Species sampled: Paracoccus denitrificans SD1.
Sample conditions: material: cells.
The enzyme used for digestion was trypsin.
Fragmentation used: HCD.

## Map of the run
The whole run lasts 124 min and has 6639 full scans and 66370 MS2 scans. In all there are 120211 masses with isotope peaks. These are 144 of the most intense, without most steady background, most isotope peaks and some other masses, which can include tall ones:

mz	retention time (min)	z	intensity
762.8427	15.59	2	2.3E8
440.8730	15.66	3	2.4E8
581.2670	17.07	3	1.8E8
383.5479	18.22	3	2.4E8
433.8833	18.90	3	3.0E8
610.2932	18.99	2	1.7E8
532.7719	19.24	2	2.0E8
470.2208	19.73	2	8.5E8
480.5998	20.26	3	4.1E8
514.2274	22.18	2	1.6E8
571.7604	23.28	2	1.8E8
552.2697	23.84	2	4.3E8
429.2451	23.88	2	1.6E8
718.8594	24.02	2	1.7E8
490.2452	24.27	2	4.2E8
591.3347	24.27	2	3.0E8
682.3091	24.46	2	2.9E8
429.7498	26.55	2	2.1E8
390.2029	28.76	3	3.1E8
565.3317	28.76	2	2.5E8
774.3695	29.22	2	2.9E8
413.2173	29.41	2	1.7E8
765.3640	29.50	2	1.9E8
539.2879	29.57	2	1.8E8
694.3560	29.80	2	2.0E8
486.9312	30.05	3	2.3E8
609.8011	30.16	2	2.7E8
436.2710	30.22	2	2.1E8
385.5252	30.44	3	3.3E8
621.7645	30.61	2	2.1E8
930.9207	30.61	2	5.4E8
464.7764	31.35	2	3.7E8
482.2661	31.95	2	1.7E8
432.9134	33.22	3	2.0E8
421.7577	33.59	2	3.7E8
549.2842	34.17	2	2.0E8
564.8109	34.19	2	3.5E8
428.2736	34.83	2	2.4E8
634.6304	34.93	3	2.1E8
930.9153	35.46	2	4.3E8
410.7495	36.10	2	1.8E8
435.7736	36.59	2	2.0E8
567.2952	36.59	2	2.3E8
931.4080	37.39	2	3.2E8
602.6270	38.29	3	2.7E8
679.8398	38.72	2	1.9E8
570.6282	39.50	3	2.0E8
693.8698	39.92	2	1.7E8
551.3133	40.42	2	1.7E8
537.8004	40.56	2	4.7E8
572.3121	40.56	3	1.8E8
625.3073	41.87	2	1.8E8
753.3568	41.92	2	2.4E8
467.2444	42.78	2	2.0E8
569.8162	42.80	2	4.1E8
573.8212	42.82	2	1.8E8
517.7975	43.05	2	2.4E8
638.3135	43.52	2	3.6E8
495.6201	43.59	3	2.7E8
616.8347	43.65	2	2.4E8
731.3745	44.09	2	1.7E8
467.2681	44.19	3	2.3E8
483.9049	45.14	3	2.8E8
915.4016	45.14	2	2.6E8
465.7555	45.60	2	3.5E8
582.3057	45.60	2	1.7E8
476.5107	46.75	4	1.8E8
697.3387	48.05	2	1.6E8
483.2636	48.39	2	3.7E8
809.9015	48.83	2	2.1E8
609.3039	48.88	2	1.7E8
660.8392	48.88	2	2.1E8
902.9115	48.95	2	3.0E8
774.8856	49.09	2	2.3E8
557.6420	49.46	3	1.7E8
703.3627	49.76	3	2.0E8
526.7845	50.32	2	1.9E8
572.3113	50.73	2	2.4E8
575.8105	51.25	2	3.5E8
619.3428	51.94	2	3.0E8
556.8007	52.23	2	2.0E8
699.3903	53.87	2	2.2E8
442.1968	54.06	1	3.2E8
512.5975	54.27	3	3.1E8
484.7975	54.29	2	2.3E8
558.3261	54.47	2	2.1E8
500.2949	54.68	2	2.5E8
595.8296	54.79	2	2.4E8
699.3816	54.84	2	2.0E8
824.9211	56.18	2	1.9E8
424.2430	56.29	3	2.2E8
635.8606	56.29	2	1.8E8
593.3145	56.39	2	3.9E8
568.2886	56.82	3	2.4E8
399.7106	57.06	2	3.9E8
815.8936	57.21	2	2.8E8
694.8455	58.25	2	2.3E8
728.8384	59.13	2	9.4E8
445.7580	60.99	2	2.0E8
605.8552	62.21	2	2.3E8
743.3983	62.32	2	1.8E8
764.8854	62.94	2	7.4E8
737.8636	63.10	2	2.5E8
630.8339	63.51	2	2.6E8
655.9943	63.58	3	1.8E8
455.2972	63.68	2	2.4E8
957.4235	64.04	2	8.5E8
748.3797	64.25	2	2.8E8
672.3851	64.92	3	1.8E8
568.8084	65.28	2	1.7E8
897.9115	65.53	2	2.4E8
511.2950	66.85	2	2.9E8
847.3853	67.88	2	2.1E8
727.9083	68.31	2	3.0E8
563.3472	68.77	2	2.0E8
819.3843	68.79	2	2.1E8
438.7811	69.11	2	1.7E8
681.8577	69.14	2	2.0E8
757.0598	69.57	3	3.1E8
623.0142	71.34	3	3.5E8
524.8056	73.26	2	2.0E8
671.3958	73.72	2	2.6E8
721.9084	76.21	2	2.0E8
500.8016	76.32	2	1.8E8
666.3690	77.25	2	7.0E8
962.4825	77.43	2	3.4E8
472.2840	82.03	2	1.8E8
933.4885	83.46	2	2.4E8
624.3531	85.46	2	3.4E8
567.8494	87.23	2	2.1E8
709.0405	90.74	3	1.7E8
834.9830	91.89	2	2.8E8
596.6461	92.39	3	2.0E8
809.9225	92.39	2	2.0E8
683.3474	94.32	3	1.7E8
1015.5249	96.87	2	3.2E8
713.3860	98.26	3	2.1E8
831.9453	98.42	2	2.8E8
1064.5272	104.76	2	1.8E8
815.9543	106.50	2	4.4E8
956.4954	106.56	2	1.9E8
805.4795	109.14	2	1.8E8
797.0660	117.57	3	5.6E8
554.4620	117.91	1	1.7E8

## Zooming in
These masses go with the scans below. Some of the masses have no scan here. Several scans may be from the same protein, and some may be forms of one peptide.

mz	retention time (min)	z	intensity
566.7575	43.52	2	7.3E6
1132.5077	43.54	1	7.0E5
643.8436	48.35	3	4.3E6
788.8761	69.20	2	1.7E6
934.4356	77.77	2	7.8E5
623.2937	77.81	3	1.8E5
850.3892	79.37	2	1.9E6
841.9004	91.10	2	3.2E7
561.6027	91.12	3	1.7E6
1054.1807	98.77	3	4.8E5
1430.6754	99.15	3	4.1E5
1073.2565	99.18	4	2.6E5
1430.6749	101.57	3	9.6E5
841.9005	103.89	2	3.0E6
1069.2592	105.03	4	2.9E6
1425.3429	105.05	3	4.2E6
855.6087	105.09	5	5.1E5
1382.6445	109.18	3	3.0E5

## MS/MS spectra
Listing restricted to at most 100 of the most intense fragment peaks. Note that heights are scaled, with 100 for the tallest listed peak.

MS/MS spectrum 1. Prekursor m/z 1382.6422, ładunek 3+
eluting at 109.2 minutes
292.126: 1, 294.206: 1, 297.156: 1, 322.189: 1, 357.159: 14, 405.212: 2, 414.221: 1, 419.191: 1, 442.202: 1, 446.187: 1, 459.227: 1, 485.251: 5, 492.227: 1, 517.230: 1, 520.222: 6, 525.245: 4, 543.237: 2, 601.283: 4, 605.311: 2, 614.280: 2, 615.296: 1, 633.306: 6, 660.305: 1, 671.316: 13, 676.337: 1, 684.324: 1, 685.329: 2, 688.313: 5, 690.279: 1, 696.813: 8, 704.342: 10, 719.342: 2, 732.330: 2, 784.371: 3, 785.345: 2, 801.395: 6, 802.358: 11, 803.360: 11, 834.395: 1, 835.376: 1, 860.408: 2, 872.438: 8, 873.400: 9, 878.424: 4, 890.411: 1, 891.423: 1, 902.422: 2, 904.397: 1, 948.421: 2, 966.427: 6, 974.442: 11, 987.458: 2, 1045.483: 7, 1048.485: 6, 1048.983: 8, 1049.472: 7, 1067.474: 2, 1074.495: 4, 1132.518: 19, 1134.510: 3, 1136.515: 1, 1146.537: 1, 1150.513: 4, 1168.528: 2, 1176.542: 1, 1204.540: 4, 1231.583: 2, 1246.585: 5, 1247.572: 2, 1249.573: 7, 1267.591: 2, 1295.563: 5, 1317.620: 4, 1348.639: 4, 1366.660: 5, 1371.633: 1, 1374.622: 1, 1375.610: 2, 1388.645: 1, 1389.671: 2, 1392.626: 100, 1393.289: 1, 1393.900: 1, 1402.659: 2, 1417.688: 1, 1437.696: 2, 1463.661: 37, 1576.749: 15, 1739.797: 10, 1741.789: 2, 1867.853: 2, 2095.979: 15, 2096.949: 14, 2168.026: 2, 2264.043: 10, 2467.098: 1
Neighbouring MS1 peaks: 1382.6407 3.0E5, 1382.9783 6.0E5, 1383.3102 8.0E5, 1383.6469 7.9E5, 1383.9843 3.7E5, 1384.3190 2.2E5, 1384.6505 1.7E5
Peak annotations: 322.189 -> y2 +FR | 485.251 -> y3 +Y | 671.316 -> y5 +GE | 802.358 -> y6 +M | 873.400 -> y7 +A | 974.442 -> y8 +T | 1045.483 -> y9 +A | 1132.518 -> y10 +S | 1295.563 -> y11 +Y | 1392.626 -> y12 +P | 696.813 -> y12++ | 1463.661 -> y13 +A | 1576.749 -> y14 +L | 1739.797 -> y15 +Y | 1867.853 -> y16 +Q | 2095.979 -> y18 +PM | 1048.485 -> y18++ | 2264.043 -> y20 +PA | 601.283 -> b6 | 732.330 -> b7 +M | 803.360 -> b8 +A | 966.427 -> b9 +Y | 1067.474 -> b10 +T | 1168.528 -> b11 +T | 1267.591 -> b12 +V | 1366.660 -> b13 +V | 1437.696 -> b14 +A | 1374.622 -> y12-H2O | 1375.610 -> y12-NH3 | 688.313 -> y12-NH3++ | 785.345 -> b8-H2O | 948.421 -> b9-H2O | 1049.472 -> b10-H2O | 1150.513 -> b11-H2O | 1249.573 -> b12-H2O | 1348.639 -> b13-H2O | 357.159 -> internal PMQ | 405.212 -> internal QYL | 419.191 -> internal APYS | 520.222 -> internal PMQY | 633.306 -> internal PMQYL | 704.342 -> internal PMQYLA | 1048.983 -> y18++ isotope
Interpretation: LEETGAMAYTTVVAATASDPAPMQYLAPYSATAMGEYFR (confidence 0.99)
Protein: ATP synthase subunit alpha (atpA, A1B8N8)

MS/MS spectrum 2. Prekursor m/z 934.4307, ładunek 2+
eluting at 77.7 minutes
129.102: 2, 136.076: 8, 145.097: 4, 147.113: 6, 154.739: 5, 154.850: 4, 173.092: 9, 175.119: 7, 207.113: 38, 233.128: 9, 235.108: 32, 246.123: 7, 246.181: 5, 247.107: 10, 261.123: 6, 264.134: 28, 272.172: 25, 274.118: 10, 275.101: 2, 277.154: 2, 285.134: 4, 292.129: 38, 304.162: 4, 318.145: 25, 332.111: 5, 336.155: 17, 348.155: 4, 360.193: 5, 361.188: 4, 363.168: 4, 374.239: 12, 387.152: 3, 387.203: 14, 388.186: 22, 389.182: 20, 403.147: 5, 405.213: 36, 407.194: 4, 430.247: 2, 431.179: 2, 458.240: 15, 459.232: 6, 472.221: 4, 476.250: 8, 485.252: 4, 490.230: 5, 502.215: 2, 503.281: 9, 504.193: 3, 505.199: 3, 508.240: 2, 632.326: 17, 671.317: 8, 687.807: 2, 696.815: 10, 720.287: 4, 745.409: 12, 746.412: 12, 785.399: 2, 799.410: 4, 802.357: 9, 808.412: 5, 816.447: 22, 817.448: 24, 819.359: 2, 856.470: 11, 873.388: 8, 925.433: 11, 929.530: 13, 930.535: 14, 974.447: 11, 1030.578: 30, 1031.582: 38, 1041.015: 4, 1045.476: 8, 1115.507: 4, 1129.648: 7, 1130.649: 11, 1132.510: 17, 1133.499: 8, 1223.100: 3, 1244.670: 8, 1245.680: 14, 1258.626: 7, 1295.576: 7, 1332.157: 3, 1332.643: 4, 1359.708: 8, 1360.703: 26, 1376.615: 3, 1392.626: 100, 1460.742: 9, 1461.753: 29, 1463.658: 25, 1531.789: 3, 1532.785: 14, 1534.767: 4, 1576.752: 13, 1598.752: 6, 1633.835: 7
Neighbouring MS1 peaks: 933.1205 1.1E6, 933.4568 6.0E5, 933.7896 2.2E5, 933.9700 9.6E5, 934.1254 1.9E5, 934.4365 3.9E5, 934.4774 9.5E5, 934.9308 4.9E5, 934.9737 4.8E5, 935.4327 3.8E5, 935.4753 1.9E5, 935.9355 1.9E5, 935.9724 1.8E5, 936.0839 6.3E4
Relative to scan 1, this peptide measures about 2278.06 Da lighter. Shared peaks include scan 1's y8, y9, y10, y11, y12, y12++, y13 and y14.
Peak annotations: 175.119 -> y1 +R | 485.252 -> y3 +YF | 671.317 -> y5 +GE | 802.357 -> y6 +M | 873.388 -> y7 +A | 974.447 -> y8 +T | 1045.476 -> y9 +A | 1132.510 -> y10 +S | 1295.576 -> y11 +Y | 1392.626 -> y12 +P | 696.815 -> y12++ | 1463.658 -> y13 +A | 1576.752 -> y14 +L | 292.129 -> b2 +QY | 405.213 -> b3 +L | 476.250 -> b4 +A | 687.807 -> y12-H2O++ | 274.118 -> b2-H2O | 275.101 -> b2-NH3 | 387.203 -> b3-H2O | 388.186 -> b3-NH3 | 458.240 -> b4-H2O | 264.134 -> a2 | 925.433 -> precursor-H2O++ | 348.155 -> internal PYS | 136.076 -> Y immonium
Interpretation: QYLAPYSATAMGEYFR (confidence 0.90)
Protein: ATP synthase subunit alpha (atpA, A1B8N8)

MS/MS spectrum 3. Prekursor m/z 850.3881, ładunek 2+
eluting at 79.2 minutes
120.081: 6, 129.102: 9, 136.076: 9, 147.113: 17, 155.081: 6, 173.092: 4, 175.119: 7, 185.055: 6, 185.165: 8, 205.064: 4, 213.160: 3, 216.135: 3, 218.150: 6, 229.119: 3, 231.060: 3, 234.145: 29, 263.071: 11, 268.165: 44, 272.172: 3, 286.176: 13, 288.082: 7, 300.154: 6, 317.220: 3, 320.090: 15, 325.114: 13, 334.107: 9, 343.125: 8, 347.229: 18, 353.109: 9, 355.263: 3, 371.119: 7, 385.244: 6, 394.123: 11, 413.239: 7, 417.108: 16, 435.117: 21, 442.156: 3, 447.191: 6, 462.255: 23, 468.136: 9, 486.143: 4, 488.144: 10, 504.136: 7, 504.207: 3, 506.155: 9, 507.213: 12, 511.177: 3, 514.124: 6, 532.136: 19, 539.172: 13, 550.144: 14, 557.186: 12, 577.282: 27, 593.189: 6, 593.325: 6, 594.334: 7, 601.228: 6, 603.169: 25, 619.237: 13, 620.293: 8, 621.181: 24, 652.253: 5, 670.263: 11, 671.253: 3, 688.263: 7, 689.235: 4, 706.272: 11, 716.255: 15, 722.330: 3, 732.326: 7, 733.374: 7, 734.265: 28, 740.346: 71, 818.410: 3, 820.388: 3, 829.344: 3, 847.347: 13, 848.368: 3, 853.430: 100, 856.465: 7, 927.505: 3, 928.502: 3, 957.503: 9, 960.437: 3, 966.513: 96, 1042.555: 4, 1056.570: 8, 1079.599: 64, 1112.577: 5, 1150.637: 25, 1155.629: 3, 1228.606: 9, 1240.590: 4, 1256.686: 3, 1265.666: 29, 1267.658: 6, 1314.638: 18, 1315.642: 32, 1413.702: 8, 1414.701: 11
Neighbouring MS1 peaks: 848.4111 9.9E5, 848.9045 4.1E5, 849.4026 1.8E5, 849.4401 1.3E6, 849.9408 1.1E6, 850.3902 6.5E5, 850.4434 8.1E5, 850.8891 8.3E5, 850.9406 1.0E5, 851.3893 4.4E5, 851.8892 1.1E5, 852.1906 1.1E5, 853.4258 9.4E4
Peak annotations: 147.113 -> y1 +K | 234.145 -> y2 +S | 347.229 -> y3 +L | 462.255 -> y4 +D | 577.282 -> y5 +D | 740.346 -> y6 +Y | 853.430 -> y7 +I | 966.513 -> y8 +I | 1079.599 -> y9 +L | 1150.637 -> y10 +A | 1265.666 -> y11 +D | 231.060 -> b2 +DN(deam) | 288.082 -> b3 +G | 435.117 -> b4 +M(ox) | 550.144 -> b5 +D | 621.181 -> b6 +A | 734.265 -> b7 +L | 847.347 -> b8 +I | 960.437 -> b9 +I | 129.102 -> y1-H2O | 216.135 -> y2-H2O | 722.330 -> y6-H2O | 371.119 -> b4-CH4SO | 417.108 -> b4-H2O | 486.143 -> b5-CH4SO | 532.136 -> b5-H2O | 557.186 -> b6-CH4SO | 603.169 -> b6-H2O | 670.263 -> b7-CH4SO | 716.255 -> b7-H2O | 829.344 -> b8-H2O | 593.189 -> a6 | 706.272 -> a7 | 205.064 -> internal GM(ox) | 229.119 -> internal DL | 263.071 -> internal M(ox)D | 300.154 -> internal DAL | 320.090 -> internal N(deam)GM(ox) | 334.107 -> internal M(ox)DA | 394.123 -> internal YDD | 413.239 -> internal DALI | 447.191 -> internal M(ox)DAL | 136.076 -> Y immonium
Interpretation: DN(deam)GM(ox)DALIIYDDLSK (confidence 0.98)
Protein: ATP synthase subunit alpha (atpA, A1B8N8)

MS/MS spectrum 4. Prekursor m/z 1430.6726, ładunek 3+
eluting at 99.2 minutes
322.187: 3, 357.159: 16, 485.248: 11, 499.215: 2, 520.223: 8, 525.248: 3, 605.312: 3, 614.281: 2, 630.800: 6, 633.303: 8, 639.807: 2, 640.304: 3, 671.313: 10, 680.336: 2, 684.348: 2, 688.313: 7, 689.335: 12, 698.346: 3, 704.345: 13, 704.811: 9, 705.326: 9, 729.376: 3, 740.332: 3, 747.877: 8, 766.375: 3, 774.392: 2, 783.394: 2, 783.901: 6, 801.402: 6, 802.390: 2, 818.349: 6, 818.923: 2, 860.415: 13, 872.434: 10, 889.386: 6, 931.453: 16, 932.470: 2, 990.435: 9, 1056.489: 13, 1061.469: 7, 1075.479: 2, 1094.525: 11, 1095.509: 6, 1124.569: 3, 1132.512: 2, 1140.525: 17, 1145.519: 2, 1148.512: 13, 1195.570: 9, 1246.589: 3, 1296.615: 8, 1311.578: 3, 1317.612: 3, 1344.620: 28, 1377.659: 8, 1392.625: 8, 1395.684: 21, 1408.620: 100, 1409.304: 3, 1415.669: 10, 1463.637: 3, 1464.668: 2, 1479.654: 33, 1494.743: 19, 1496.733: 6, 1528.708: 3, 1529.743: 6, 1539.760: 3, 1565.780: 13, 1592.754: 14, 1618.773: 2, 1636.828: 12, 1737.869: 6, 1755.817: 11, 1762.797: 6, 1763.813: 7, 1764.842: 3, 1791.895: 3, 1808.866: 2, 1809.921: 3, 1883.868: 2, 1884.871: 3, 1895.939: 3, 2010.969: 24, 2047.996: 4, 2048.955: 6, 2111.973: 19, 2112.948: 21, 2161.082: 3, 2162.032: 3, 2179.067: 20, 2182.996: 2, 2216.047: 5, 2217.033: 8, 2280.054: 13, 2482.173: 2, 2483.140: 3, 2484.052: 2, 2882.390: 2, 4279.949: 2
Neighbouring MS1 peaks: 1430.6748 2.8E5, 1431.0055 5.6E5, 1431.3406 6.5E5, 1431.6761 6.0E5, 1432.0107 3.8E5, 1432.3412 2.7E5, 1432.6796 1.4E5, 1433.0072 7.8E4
Against scan 1, this peptide measures about 144.09 Da heavier. Shared peaks include that scan's y2, y3 and y5. Shifted by that mass: that scan's y15 to 1883.868 (y16 here).
Peak annotations: 322.187 -> y2 +FR | 485.248 -> y3 +Y | 671.313 -> y5 +GE | 818.349 -> y6 +M(ox) | 889.386 -> y7 +A | 990.435 -> y8 +T | 1061.469 -> y9 +A | 1148.512 -> y10 +S | 1311.578 -> y11 +Y | 1408.620 -> y12 +P | 704.811 -> y12++ | 1479.654 -> y13 +A | 740.332 -> y13++ | 1592.754 -> y14 +L | 1755.817 -> y15 +Y | 1883.868 -> y16 +Q | 2111.973 -> y18 +PM | 1056.489 -> y18++ | 2182.996 -> y19 +A | 2280.054 -> y20 +P | 1140.525 -> y20++ | 729.376 -> b7 | 860.415 -> b8 +M | 931.453 -> b9 +A | 1094.525 -> b10 +Y | 1195.570 -> b11 +T | 1296.615 -> b12 +T | 1395.684 -> b13 +V | 698.346 -> b13++ | 1494.743 -> b14 +V | 747.877 -> b14++ | 1565.780 -> b15 +A | 783.394 -> b15++ | 1636.828 -> b16 +A | 818.923 -> b16++ | 1737.869 -> b17 +T | 1895.939 -> b19 +AS | 2010.969 -> b20 +D | 2179.067 -> b22 +PA | 2882.390 -> b28 | 1344.620 -> y12-CH4SO | 2216.047 -> y20-CH4SO | 639.807 -> b12-H2O++ | 640.304 -> b12-NH3++ | 1377.659 -> b13-H2O | 689.335 -> b13-H2O++ | 774.392 -> b15-H2O++ | 1791.895 -> b18-NH3 | 2162.032 -> b22-NH3 | 357.159 -> internal PMQ | 520.223 -> internal PMQY | 525.248 -> internal PAPMQ | 633.303 -> internal PMQYL | 688.313 -> internal PAPMQY | 704.345 -> internal PMQYLA | 1884.871 -> y16 isotope | 2217.033 -> y20-CH4SO isotope
Interpretation: KLEETGAMAYTTVVAATASDPAPMQYLAPYSATAM(ox)GEYFR (confidence 0.99)
Protein: ATP synthase subunit alpha (atpA, A1B8N8)

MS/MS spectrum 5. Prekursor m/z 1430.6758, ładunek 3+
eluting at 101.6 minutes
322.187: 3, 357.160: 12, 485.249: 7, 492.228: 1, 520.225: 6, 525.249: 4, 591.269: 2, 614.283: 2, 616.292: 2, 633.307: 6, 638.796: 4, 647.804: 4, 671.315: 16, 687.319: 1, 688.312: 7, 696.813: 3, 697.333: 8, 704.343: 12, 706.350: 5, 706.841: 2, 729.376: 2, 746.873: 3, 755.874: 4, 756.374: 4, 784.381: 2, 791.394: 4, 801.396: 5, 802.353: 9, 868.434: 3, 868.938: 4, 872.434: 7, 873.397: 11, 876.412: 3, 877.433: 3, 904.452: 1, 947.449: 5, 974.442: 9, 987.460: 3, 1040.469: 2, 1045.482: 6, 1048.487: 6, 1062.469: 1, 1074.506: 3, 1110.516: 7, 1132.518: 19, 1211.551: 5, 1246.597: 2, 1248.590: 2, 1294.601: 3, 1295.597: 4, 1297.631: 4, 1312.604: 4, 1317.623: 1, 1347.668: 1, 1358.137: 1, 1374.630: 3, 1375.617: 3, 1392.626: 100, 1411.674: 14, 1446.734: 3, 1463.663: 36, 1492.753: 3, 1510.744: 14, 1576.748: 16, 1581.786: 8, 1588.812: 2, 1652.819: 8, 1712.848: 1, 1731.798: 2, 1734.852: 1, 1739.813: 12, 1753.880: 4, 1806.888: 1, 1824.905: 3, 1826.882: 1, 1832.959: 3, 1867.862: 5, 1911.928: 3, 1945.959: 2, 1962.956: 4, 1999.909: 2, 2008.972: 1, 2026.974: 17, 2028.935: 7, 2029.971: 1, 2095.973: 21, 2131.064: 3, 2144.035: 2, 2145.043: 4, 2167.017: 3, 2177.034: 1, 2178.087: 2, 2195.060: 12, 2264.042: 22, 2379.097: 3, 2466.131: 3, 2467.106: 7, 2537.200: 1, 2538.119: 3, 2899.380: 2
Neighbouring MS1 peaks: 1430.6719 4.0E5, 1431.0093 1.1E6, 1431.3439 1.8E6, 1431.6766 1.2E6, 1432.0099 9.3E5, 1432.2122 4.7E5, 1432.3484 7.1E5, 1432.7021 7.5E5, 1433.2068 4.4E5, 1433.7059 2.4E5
Same precursor as scan 4, but 2 min later. A modification may sit on another residue here, which would move the fragments between the two sites. The peaks in common include that scan's b7, y2, y3 and y5.
Peak annotations: 322.187 -> y2 +FR | 485.249 -> y3 +Y | 614.283 -> y4 +E | 671.315 -> y5 +G | 802.353 -> y6 +M | 873.397 -> y7 +A | 974.442 -> y8 +T | 1045.482 -> y9 +A | 1132.518 -> y10 +S | 1392.626 -> y12 +PY | 696.813 -> y12++ | 1463.663 -> y13 +A | 1576.748 -> y14 +L | 1739.813 -> y15 +Y | 1867.862 -> y16 +Q | 2095.973 -> y18 +PM | 1048.487 -> y18++ | 2167.017 -> y19 +A | 2264.042 -> y20 +P | 2379.097 -> y21 +D | 2466.131 -> y22 +S | 729.376 -> b7 | 876.412 -> b8 +M(ox) | 947.449 -> b9 +A | 1110.516 -> b10 +Y | 1211.551 -> b11 +T | 1312.604 -> b12 +T | 1411.674 -> b13 +V | 706.350 -> b13++ | 1510.744 -> b14 +V | 755.874 -> b14++ | 1581.786 -> b15 +A | 791.394 -> b15++ | 1652.819 -> b16 +A | 1753.880 -> b17 +T | 877.433 -> b17++ | 1824.905 -> b18 +A | 1911.928 -> b19 +S | 2026.974 -> b20 +D | 2195.060 -> b22 +PA | 1374.630 -> y12-H2O | 1375.617 -> y12-NH3 | 688.312 -> y12-NH3++ | 1294.601 -> b12-H2O | 647.804 -> b12-H2O++ | 697.333 -> b13-H2O++ | 1492.753 -> b14-H2O | 746.873 -> b14-H2O++ | 1588.812 -> b16-CH4SO | 868.434 -> b17-H2O++ | 868.938 -> b17-NH3++ | 1806.888 -> b18-H2O | 904.452 -> b18-NH3++ | 1962.956 -> b20-CH4SO | 2008.972 -> b20-H2O | 2131.064 -> b22-CH4SO | 2177.034 -> b22-H2O | 357.160 -> internal PMQ | 520.225 -> internal PMQY | 525.249 -> internal PAPMQ | 633.307 -> internal PMQYL | 704.343 -> internal PMQYLA | 756.374 -> b14++ isotope
Interpretation: KLEETGAM(ox)AYTTVVAATASDPAPMQYLAPYSATAMGEYFR (confidence 0.99)
Protein: ATP synthase subunit alpha (atpA, A1B8N8)

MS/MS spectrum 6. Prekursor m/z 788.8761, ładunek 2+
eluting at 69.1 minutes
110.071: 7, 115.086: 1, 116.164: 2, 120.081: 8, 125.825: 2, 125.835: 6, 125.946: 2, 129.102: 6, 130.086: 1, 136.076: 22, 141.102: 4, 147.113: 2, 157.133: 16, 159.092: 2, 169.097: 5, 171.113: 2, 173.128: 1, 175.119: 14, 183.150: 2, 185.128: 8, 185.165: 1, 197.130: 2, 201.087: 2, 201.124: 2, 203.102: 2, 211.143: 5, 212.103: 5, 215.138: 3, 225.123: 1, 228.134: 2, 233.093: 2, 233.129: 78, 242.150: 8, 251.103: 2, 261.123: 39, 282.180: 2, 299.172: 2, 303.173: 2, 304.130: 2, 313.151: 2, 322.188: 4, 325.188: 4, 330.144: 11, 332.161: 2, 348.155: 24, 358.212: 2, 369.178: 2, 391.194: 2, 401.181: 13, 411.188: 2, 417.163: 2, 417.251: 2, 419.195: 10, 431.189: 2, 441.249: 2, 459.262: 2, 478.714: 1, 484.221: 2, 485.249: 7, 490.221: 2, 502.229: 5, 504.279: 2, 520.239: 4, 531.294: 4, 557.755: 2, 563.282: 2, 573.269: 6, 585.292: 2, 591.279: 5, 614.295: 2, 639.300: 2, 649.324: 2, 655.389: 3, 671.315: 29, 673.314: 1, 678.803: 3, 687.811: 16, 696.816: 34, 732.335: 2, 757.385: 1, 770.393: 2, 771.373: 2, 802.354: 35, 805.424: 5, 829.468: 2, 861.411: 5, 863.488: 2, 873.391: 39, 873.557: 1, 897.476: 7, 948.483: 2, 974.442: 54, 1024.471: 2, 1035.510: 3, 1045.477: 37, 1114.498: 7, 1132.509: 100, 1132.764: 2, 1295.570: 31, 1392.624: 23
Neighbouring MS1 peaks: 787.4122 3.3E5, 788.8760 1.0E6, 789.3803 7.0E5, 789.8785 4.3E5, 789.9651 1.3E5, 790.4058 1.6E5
Against scan 2, the neutral mass is about 291.11 Da lighter. The peaks in common include scan 2's y6, y7, y8, y9, y10, y11, y12 and y12++.
Peak annotations: 175.119 -> y1 +R | 322.188 -> y2 +F | 485.249 -> y3 +Y | 614.295 -> y4 +E | 671.315 -> y5 +G | 802.354 -> y6 +M | 873.391 -> y7 +A | 974.442 -> y8 +T | 1045.477 -> y9 +A | 1132.509 -> y10 +S | 1295.570 -> y11 +Y | 1392.624 -> y12 +P | 696.816 -> y12++ | 732.335 -> y13++ +A | 185.128 -> b2 +LA | 282.180 -> b3 +P | 478.714 -> y8-H2O++ | 1114.498 -> y10-H2O | 557.755 -> y10-H2O++ | 687.811 -> y12-H2O++ | 757.385 -> b8-H2O | 157.133 -> a2 | 141.102 -> internal AP-CO | 169.097 -> internal AP | 233.093 -> internal YS-H2O | 233.129 -> internal PY-CO | 251.103 -> internal YS | 261.123 -> internal PY | 304.130 -> internal TAM | 330.144 -> internal PYS-H2O | 332.161 -> internal APY | 348.155 -> internal PYS | 419.195 -> internal APYS | 520.239 -> internal PYSAT | 591.279 -> internal PYSATA | 120.081 -> F immonium | 136.076 -> Y immonium
Interpretation: LAPYSATAMGEYFR (confidence 0.99)
Protein: ATP synthase subunit alpha (atpA, A1B8N8)

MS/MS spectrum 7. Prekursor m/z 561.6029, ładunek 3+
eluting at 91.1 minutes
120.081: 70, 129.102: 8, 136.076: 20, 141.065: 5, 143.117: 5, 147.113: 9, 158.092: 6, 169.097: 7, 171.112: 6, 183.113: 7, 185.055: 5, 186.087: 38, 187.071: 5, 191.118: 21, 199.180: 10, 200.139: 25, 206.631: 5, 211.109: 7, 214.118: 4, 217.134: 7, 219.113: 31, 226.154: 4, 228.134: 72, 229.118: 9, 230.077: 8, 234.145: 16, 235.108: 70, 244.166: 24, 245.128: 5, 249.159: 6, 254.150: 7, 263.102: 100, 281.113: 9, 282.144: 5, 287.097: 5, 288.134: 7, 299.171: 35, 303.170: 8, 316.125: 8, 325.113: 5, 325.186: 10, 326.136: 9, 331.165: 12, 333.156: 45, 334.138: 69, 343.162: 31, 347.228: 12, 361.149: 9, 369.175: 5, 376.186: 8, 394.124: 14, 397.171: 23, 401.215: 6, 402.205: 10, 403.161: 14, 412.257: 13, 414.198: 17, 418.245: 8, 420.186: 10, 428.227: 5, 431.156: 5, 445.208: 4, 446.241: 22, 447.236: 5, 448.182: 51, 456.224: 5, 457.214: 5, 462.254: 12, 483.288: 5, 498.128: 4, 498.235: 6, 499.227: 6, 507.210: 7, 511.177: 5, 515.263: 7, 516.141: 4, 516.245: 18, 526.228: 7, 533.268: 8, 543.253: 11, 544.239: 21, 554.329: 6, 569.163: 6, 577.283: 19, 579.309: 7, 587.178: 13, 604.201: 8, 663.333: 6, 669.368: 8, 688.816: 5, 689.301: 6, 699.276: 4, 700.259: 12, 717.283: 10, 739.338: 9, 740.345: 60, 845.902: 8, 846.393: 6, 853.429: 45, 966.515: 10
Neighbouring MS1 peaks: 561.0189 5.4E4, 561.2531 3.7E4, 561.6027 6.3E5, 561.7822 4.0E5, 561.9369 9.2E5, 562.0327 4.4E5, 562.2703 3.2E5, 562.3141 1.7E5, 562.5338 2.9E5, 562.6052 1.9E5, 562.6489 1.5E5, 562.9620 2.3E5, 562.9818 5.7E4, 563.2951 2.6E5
Relative to scan 3, this peptide measures about 16.97 Da lighter. The peaks in common include that scan's y1, y2, y3, y4, y5, y6, y7 and y8. Moved by the same mass: scan 3's b6 to 604.201, b7 to 717.283.
Peak annotations: 147.113 -> y1 +K | 234.145 -> y2 +S | 347.228 -> y3 +L | 462.254 -> y4 +D | 577.283 -> y5 +D | 740.345 -> y6 +Y | 853.429 -> y7 +I | 966.515 -> y8 +I | 230.077 -> b2 +DN | 287.097 -> b3 +G | 604.201 -> b6 +MDA | 717.283 -> b7 +L | 129.102 -> y1-H2O | 516.141 -> b5-NH3 | 587.178 -> b6-NH3 | 699.276 -> b7-H2O | 700.259 -> b7-NH3 | 136.076 -> Y immonium
Interpretation: DNGMDALIIYDDLSK (confidence 0.99)
Protein: ATP synthase subunit alpha (atpA, A1B8N8)

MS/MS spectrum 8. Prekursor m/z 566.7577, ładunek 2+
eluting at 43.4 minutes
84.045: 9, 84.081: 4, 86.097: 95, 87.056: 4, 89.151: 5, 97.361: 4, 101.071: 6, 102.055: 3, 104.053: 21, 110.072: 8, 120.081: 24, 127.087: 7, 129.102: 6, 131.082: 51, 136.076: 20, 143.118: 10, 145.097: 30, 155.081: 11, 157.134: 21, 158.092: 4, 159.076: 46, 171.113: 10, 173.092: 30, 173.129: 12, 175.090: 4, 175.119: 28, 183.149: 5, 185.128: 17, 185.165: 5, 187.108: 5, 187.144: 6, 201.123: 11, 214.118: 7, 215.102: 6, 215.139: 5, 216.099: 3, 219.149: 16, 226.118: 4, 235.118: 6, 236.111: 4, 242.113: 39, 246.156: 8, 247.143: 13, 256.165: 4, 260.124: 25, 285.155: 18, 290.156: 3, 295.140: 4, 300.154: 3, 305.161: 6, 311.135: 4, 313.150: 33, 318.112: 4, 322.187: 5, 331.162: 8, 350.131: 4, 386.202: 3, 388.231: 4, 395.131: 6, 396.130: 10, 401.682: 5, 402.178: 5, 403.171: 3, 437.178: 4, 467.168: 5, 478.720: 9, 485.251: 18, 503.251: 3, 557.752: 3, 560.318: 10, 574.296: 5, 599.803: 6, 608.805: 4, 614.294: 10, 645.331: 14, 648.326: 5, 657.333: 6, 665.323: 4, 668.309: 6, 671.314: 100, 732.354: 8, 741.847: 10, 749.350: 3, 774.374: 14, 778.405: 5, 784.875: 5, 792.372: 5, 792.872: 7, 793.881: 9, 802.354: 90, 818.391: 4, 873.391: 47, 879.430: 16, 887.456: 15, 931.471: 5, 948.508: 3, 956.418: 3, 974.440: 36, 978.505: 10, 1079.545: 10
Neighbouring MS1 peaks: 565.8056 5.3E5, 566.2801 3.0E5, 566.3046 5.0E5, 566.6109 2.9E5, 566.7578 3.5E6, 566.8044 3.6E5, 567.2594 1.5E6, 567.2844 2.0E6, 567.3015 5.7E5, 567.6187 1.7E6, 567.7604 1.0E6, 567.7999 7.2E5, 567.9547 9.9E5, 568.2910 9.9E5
Relative to scan 6, the neutral mass is about 444.24 Da lighter. The peaks in common include scan 6's y1, y2, y3, y4, y5, y6, y7 and y8.
Peak annotations: 175.119 -> y1 +R | 322.187 -> y2 +F | 485.251 -> y3 +Y | 614.294 -> y4 +E | 671.314 -> y5 +G | 802.354 -> y6 +M | 401.682 -> y6++ | 873.391 -> y7 +A | 974.440 -> y8 +T | 159.076 -> b2 +SA | 260.124 -> b3 +T | 331.162 -> b4 +A | 158.092 -> y1-NH3 | 305.161 -> y2-NH3 | 478.720 -> y8-H2O++ | 242.113 -> b3-H2O | 313.150 -> b4-H2O | 131.082 -> a2 | 557.752 -> precursor-H2O++ | 145.097 -> internal AT-CO | 155.081 -> internal AT-H2O | 173.092 -> internal AT | 318.112 -> internal MGE | 84.045 -> E-H2O immonium | 102.055 -> E immonium | 104.053 -> M immonium | 120.081 -> F immonium | 136.076 -> Y immonium
Interpretation: SATAMGEYFR (confidence 0.99)
Protein: ATP synthase subunit alpha (atpA, A1B8N8)

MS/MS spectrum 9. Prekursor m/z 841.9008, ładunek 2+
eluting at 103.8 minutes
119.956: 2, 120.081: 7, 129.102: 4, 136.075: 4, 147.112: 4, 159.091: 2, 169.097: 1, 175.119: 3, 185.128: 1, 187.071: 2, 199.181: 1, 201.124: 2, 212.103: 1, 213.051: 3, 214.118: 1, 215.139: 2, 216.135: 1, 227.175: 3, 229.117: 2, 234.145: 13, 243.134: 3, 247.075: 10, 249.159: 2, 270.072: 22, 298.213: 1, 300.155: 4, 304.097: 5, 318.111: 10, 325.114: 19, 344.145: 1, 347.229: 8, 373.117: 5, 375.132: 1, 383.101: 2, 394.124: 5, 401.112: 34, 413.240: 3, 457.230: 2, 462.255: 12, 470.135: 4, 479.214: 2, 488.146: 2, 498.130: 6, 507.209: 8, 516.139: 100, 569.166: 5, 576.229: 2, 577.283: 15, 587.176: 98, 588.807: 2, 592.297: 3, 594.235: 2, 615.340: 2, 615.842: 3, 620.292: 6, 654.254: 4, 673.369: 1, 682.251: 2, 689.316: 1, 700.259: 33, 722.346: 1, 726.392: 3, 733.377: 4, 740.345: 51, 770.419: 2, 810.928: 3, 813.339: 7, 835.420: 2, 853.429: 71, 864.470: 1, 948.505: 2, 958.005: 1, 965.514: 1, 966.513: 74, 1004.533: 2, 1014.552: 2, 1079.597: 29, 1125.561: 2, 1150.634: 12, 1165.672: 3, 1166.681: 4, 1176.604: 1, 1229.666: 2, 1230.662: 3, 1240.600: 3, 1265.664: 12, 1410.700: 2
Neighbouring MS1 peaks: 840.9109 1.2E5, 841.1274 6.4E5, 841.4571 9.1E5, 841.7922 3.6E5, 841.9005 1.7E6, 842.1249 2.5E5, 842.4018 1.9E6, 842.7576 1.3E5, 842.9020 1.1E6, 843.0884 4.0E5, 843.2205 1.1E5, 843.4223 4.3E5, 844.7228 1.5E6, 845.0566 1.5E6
Same neutral mass as scan 7, in a different charge state, but 13 min later. Shared peaks include that scan's y1, y2, y3, y4, y5, y6, y7 and y8.
Peak annotations: 147.112 -> y1 +K | 234.145 -> y2 +S | 347.229 -> y3 +L | 462.255 -> y4 +D | 577.283 -> y5 +D | 740.345 -> y6 +Y | 853.429 -> y7 +I | 966.513 -> y8 +I | 1079.597 -> y9 +L | 1150.634 -> y10 +A | 1265.664 -> y11 +D | 129.102 -> y1-H2O | 216.135 -> y2-H2O | 835.420 -> y7-H2O | 948.505 -> y8-H2O | 213.051 -> b2-NH3 | 270.072 -> b3-NH3 | 401.112 -> b4-NH3 | 516.139 -> b5-NH3 | 587.176 -> b6-NH3 | 700.259 -> b7-NH3 | 813.339 -> b8-NH3 | 185.128 -> internal AL | 187.071 -> internal DA | 199.181 -> internal LI-CO | 201.124 -> internal LS | 227.175 -> internal LI | 229.117 -> internal DL | 247.075 -> internal MD | 298.213 -> internal ALI | 300.155 -> internal DAL | 304.097 -> internal GMD | 318.111 -> internal MDA | 344.145 -> internal DDL | 375.132 -> internal GMDA | 394.124 -> internal YDD | 413.240 -> internal DALI | 507.209 -> internal IYDD | 136.075 -> Y immonium
Interpretation: DNGMDALIIYDDLSK (confidence 0.95)
Protein: ATP synthase subunit alpha (atpA, A1B8N8)

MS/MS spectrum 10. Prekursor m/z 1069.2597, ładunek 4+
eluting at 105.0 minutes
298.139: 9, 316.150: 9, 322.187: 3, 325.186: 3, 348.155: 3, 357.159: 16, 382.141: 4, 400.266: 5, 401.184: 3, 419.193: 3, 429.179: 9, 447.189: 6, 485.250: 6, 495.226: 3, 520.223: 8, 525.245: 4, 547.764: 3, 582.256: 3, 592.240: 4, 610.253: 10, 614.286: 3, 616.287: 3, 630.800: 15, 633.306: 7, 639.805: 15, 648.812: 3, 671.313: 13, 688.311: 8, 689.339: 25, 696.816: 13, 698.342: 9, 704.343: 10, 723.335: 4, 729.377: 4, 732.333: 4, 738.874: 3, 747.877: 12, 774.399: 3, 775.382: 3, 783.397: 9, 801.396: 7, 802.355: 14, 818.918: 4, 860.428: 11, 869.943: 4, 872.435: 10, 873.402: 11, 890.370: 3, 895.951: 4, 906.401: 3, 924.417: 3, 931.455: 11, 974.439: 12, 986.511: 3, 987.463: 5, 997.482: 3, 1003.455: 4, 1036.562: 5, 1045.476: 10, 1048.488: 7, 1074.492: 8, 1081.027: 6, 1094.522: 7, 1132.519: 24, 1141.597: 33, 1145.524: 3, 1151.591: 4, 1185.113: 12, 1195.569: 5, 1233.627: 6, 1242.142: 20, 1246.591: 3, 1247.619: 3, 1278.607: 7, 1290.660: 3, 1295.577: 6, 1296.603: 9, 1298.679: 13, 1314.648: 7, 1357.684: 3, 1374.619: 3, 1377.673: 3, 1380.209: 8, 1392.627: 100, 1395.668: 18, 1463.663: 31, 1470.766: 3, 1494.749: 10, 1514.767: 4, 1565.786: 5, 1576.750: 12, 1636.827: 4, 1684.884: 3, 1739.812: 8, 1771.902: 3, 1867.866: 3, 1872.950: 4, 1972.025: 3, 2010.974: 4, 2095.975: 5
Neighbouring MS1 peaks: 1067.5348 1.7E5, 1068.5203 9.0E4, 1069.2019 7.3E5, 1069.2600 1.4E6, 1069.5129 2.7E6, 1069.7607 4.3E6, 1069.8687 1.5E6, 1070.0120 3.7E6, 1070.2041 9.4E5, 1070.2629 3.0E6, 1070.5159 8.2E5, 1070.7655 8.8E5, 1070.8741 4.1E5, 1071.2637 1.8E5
Against scan 4, this peptide measures about 15.99 Da lighter. Shared peaks include that scan's b15, b15++, b16, b16++, b20, y2, y3 and y5. Shifted by that mass: that scan's y6 to 802.355, y7 to 873.402, y8 to 974.439, y9 to 1045.476, y10 to 1132.519.
Peak annotations: 322.187 -> y2 +FR | 485.250 -> y3 +Y | 614.286 -> y4 +E | 671.313 -> y5 +G | 802.355 -> y6 +M | 873.402 -> y7 +A | 974.439 -> y8 +T | 1045.476 -> y9 +A | 1132.519 -> y10 +S | 1295.577 -> y11 +Y | 1392.627 -> y12 +P | 696.816 -> y12++ | 1463.663 -> y13 +A | 732.333 -> y13++ | 1576.750 -> y14 +L | 1739.812 -> y15 +Y | 1867.866 -> y16 +Q | 2095.975 -> y18 +PM | 1048.488 -> y18++ | 729.377 -> b7 | 860.428 -> b8 +M | 931.455 -> b9 +A | 1094.522 -> b10 +Y | 547.764 -> b10++ | 1195.569 -> b11 +T | 1296.603 -> b12 +T | 648.812 -> b12++ | 1395.668 -> b13 +V | 698.342 -> b13++ | 1494.749 -> b14 +V | 747.877 -> b14++ | 1565.786 -> b15 +A | 783.397 -> b15++ | 1636.827 -> b16 +A | 818.918 -> b16++ | 2010.974 -> b20 | 1374.619 -> y12-H2O | 688.311 -> y12-NH3++ | 723.335 -> y13-H2O++ | 1278.607 -> b12-H2O | 639.805 -> b12-H2O++ | 1377.673 -> b13-H2O | 689.339 -> b13-H2O++ | 738.874 -> b14-H2O++ | 774.399 -> b15-H2O++ | 895.951 -> b18-H2O++ | 997.482 -> b20-NH3++ | 1081.027 -> b22-H2O++ | 348.155 -> internal PYS | 357.159 -> internal PMQ | 419.193 -> internal APYS | 520.223 -> internal PMQY | 525.245 -> internal PAPMQ | 633.306 -> internal PMQYL | 704.343 -> internal PMQYLA
Interpretation: KLEETGAMAYTTVVAATASDPAPMQYLAPYSATAMGEYFR (confidence 0.99)
Protein: ATP synthase subunit alpha (atpA, A1B8N8)

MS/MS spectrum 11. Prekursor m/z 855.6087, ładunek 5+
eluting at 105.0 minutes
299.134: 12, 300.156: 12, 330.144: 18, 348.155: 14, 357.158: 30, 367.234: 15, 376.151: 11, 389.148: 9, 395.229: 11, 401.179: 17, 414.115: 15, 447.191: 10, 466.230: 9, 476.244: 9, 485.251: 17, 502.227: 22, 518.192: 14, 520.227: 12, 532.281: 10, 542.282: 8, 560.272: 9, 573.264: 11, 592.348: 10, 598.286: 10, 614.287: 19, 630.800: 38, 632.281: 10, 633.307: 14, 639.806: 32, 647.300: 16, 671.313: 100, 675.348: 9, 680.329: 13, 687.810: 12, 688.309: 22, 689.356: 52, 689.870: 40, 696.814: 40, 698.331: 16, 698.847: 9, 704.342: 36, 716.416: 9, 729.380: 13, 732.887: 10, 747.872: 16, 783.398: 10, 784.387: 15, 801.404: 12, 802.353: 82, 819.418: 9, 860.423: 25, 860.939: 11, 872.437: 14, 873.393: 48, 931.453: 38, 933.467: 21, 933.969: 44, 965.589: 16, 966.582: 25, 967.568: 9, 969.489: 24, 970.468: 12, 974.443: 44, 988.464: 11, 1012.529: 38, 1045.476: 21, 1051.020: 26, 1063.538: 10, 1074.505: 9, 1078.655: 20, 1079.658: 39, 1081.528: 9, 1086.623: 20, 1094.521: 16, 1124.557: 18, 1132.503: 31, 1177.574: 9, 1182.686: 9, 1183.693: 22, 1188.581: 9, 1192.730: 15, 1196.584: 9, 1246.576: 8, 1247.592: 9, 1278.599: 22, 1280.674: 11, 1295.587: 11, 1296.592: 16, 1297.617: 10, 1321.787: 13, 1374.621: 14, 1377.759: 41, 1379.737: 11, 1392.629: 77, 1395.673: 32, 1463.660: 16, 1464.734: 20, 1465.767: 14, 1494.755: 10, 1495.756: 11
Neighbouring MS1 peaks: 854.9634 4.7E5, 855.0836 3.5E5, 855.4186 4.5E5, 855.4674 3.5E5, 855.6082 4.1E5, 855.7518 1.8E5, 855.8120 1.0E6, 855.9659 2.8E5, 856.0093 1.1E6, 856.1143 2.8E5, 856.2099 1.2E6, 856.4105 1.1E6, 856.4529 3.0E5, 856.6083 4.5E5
The same neutral mass as scan 10, in a different charge state and at about the same time. The peaks in common include that scan's y7, y8, y9, y10, y11, y12, y12++ and y13.
Peak annotations: 485.251 -> y3 +YFR | 614.287 -> y4 +E | 671.313 -> y5 +G | 802.353 -> y6 +M | 873.393 -> y7 +A | 974.443 -> y8 +T | 1045.476 -> y9 +A | 1132.503 -> y10 +S | 1295.587 -> y11 +Y | 1392.629 -> y12 +P | 696.814 -> y12++ | 1463.660 -> y13 +A | 729.380 -> b7 | 860.423 -> b8 +M | 931.453 -> b9 +A | 466.230 -> b9++ | 1094.521 -> b10 +Y | 598.286 -> b11++ +T | 1296.592 -> b12 +T | 1395.673 -> b13 +V | 698.331 -> b13++ | 1494.755 -> b14 +V | 747.872 -> b14++ | 783.398 -> b15++ +A | 299.134 -> y4-NH3++ | 1374.621 -> y12-H2O | 687.810 -> y12-H2O++ | 688.309 -> y12-NH3++ | 1177.574 -> b11-H2O | 1278.599 -> b12-H2O | 639.806 -> b12-H2O++ | 860.939 -> b17-NH3++ | 1081.528 -> b22-NH3++ | 330.144 -> internal PYS-H2O | 348.155 -> internal PYS | 357.158 -> internal PMQ | 389.148 -> internal AMGE | 633.307 -> internal PMQYL | 704.342 -> internal PMQYLA | 1495.756 -> b14 isotope
Interpretation: KLEETGAMAYTTVVAATASDPAPMQYLAPYSATAMGEYFR (confidence 0.99)
Protein: ATP synthase subunit alpha (atpA, A1B8N8)
Probably co-isolated: ELGLEPYDALSPPLMDAIATHIAK (3+), giving 300.156 -> b3 | 542.282 -> b5 | 988.464 -> b9 | 1188.581 -> b11 | 1377.759 -> y13

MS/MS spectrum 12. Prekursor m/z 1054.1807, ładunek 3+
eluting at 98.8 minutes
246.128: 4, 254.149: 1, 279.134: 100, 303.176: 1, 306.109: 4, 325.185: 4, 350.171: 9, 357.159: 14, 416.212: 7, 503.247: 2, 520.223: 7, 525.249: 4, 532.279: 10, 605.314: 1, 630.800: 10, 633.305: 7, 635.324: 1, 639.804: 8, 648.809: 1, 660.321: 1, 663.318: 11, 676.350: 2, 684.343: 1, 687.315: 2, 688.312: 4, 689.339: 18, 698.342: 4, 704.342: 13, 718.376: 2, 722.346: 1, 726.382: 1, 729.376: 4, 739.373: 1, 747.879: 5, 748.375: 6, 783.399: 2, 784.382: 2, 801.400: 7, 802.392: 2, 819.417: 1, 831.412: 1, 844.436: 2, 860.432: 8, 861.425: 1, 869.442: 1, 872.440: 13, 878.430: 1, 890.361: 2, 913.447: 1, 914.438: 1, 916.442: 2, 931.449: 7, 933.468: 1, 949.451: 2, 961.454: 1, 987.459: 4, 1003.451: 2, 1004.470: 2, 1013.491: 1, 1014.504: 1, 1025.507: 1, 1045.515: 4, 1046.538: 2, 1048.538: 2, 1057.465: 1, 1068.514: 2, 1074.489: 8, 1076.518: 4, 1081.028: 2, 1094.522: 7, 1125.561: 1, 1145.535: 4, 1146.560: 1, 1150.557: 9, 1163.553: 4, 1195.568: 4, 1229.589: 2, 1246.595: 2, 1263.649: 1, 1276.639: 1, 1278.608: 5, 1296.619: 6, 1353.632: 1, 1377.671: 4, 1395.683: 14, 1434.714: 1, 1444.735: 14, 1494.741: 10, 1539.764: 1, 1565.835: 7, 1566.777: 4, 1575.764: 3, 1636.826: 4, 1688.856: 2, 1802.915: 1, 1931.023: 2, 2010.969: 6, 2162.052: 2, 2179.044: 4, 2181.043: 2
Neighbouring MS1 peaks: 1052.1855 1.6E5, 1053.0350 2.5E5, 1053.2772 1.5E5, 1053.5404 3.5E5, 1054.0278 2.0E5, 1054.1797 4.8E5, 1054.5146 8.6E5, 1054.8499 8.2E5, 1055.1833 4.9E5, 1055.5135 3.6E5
Compared with scan 11, the neutral mass is about 1113.49 Da lighter. The peaks in common include scan 11's b9, b10, b12, b13, b13++, b14, b14++ and b15++. Shifted by that mass: scan 11's y12 to 279.134 (y2 here), y13 to 350.171 (y3 here).
Peak annotations: 279.134 -> y2 +PY | 350.171 -> y3 +A | 1150.557 -> y10 | 729.376 -> b7 | 931.449 -> b9 +MA | 1094.522 -> b10 +Y | 1195.568 -> b11 +T | 1296.619 -> b12 +T | 648.809 -> b12++ | 1395.683 -> b13 +V | 698.342 -> b13++ | 1494.741 -> b14 +V | 747.879 -> b14++ | 783.399 -> b15++ +A | 1636.826 -> b16 +A | 869.442 -> b17++ +T | 2010.969 -> b20 +ASD | 2179.044 -> b22 +PA | 913.447 -> b9-H2O | 914.438 -> b9-NH3 | 1076.518 -> b10-H2O | 1278.608 -> b12-H2O | 639.804 -> b12-H2O++ | 1377.671 -> b13-H2O | 689.339 -> b13-H2O++ | 739.373 -> b14-NH3++ | 1045.515 -> b21-H2O++ | 2162.052 -> b22-NH3 | 1081.028 -> b22-H2O++ | 357.159 -> internal PMQ | 520.223 -> internal PMQY | 525.249 -> internal PAPMQ | 633.305 -> internal PMQYL | 688.312 -> internal PAPMQY | 704.342 -> internal PMQYLA | 748.375 -> b14++ isotope
Interpretation: KLEETGAMAYTTVVAATASDPAPMQYLAPY (confidence 0.99)
Protein: ATP synthase subunit alpha (atpA, A1B8N8)

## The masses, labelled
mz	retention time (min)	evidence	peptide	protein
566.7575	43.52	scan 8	SATAMGEYFR	atpA
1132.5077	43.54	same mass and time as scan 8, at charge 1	SATAMGEYFR	atpA
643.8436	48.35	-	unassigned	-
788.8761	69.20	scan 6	LAPYSATAMGEYFR	atpA
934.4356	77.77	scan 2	QYLAPYSATAMGEYFR	atpA
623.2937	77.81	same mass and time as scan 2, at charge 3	QYLAPYSATAMGEYFR	atpA
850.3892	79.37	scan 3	DN(deam)GM(ox)DALIIYDDLSK	atpA
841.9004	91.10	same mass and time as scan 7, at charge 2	DNGMDALIIYDDLSK	atpA
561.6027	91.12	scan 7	DNGMDALIIYDDLSK	atpA
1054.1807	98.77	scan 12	KLEETGAMAYTTVVAATASDPAPMQYLAPY	atpA
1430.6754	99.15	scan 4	KLEETGAMAYTTVVAATASDPAPMQYLAPYSATAM(ox)GEYFR	atpA
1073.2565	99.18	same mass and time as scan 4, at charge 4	KLEETGAMAYTTVVAATASDPAPMQYLAPYSATAM(ox)GEYFR	atpA
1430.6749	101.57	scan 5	KLEETGAM(ox)AYTTVVAATASDPAPMQYLAPYSATAMGEYFR	atpA
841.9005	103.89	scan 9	DNGMDALIIYDDLSK	atpA
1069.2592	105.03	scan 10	KLEETGAMAYTTVVAATASDPAPMQYLAPYSATAMGEYFR	atpA
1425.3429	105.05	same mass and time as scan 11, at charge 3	KLEETGAMAYTTVVAATASDPAPMQYLAPYSATAMGEYFR	atpA
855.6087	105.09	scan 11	KLEETGAMAYTTVVAATASDPAPMQYLAPYSATAMGEYFR	atpA
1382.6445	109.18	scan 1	LEETGAMAYTTVVAATASDPAPMQYLAPYSATAMGEYFR	atpA

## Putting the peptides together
- Scans 1, 2, 3, 4, 5, 6, 7, 8, 9, 10, 11 and 12: 7 peptides of ATP synthase subunit alpha (atpA, A1B8N8). These scans cover residues 220-274 of its 511 residues.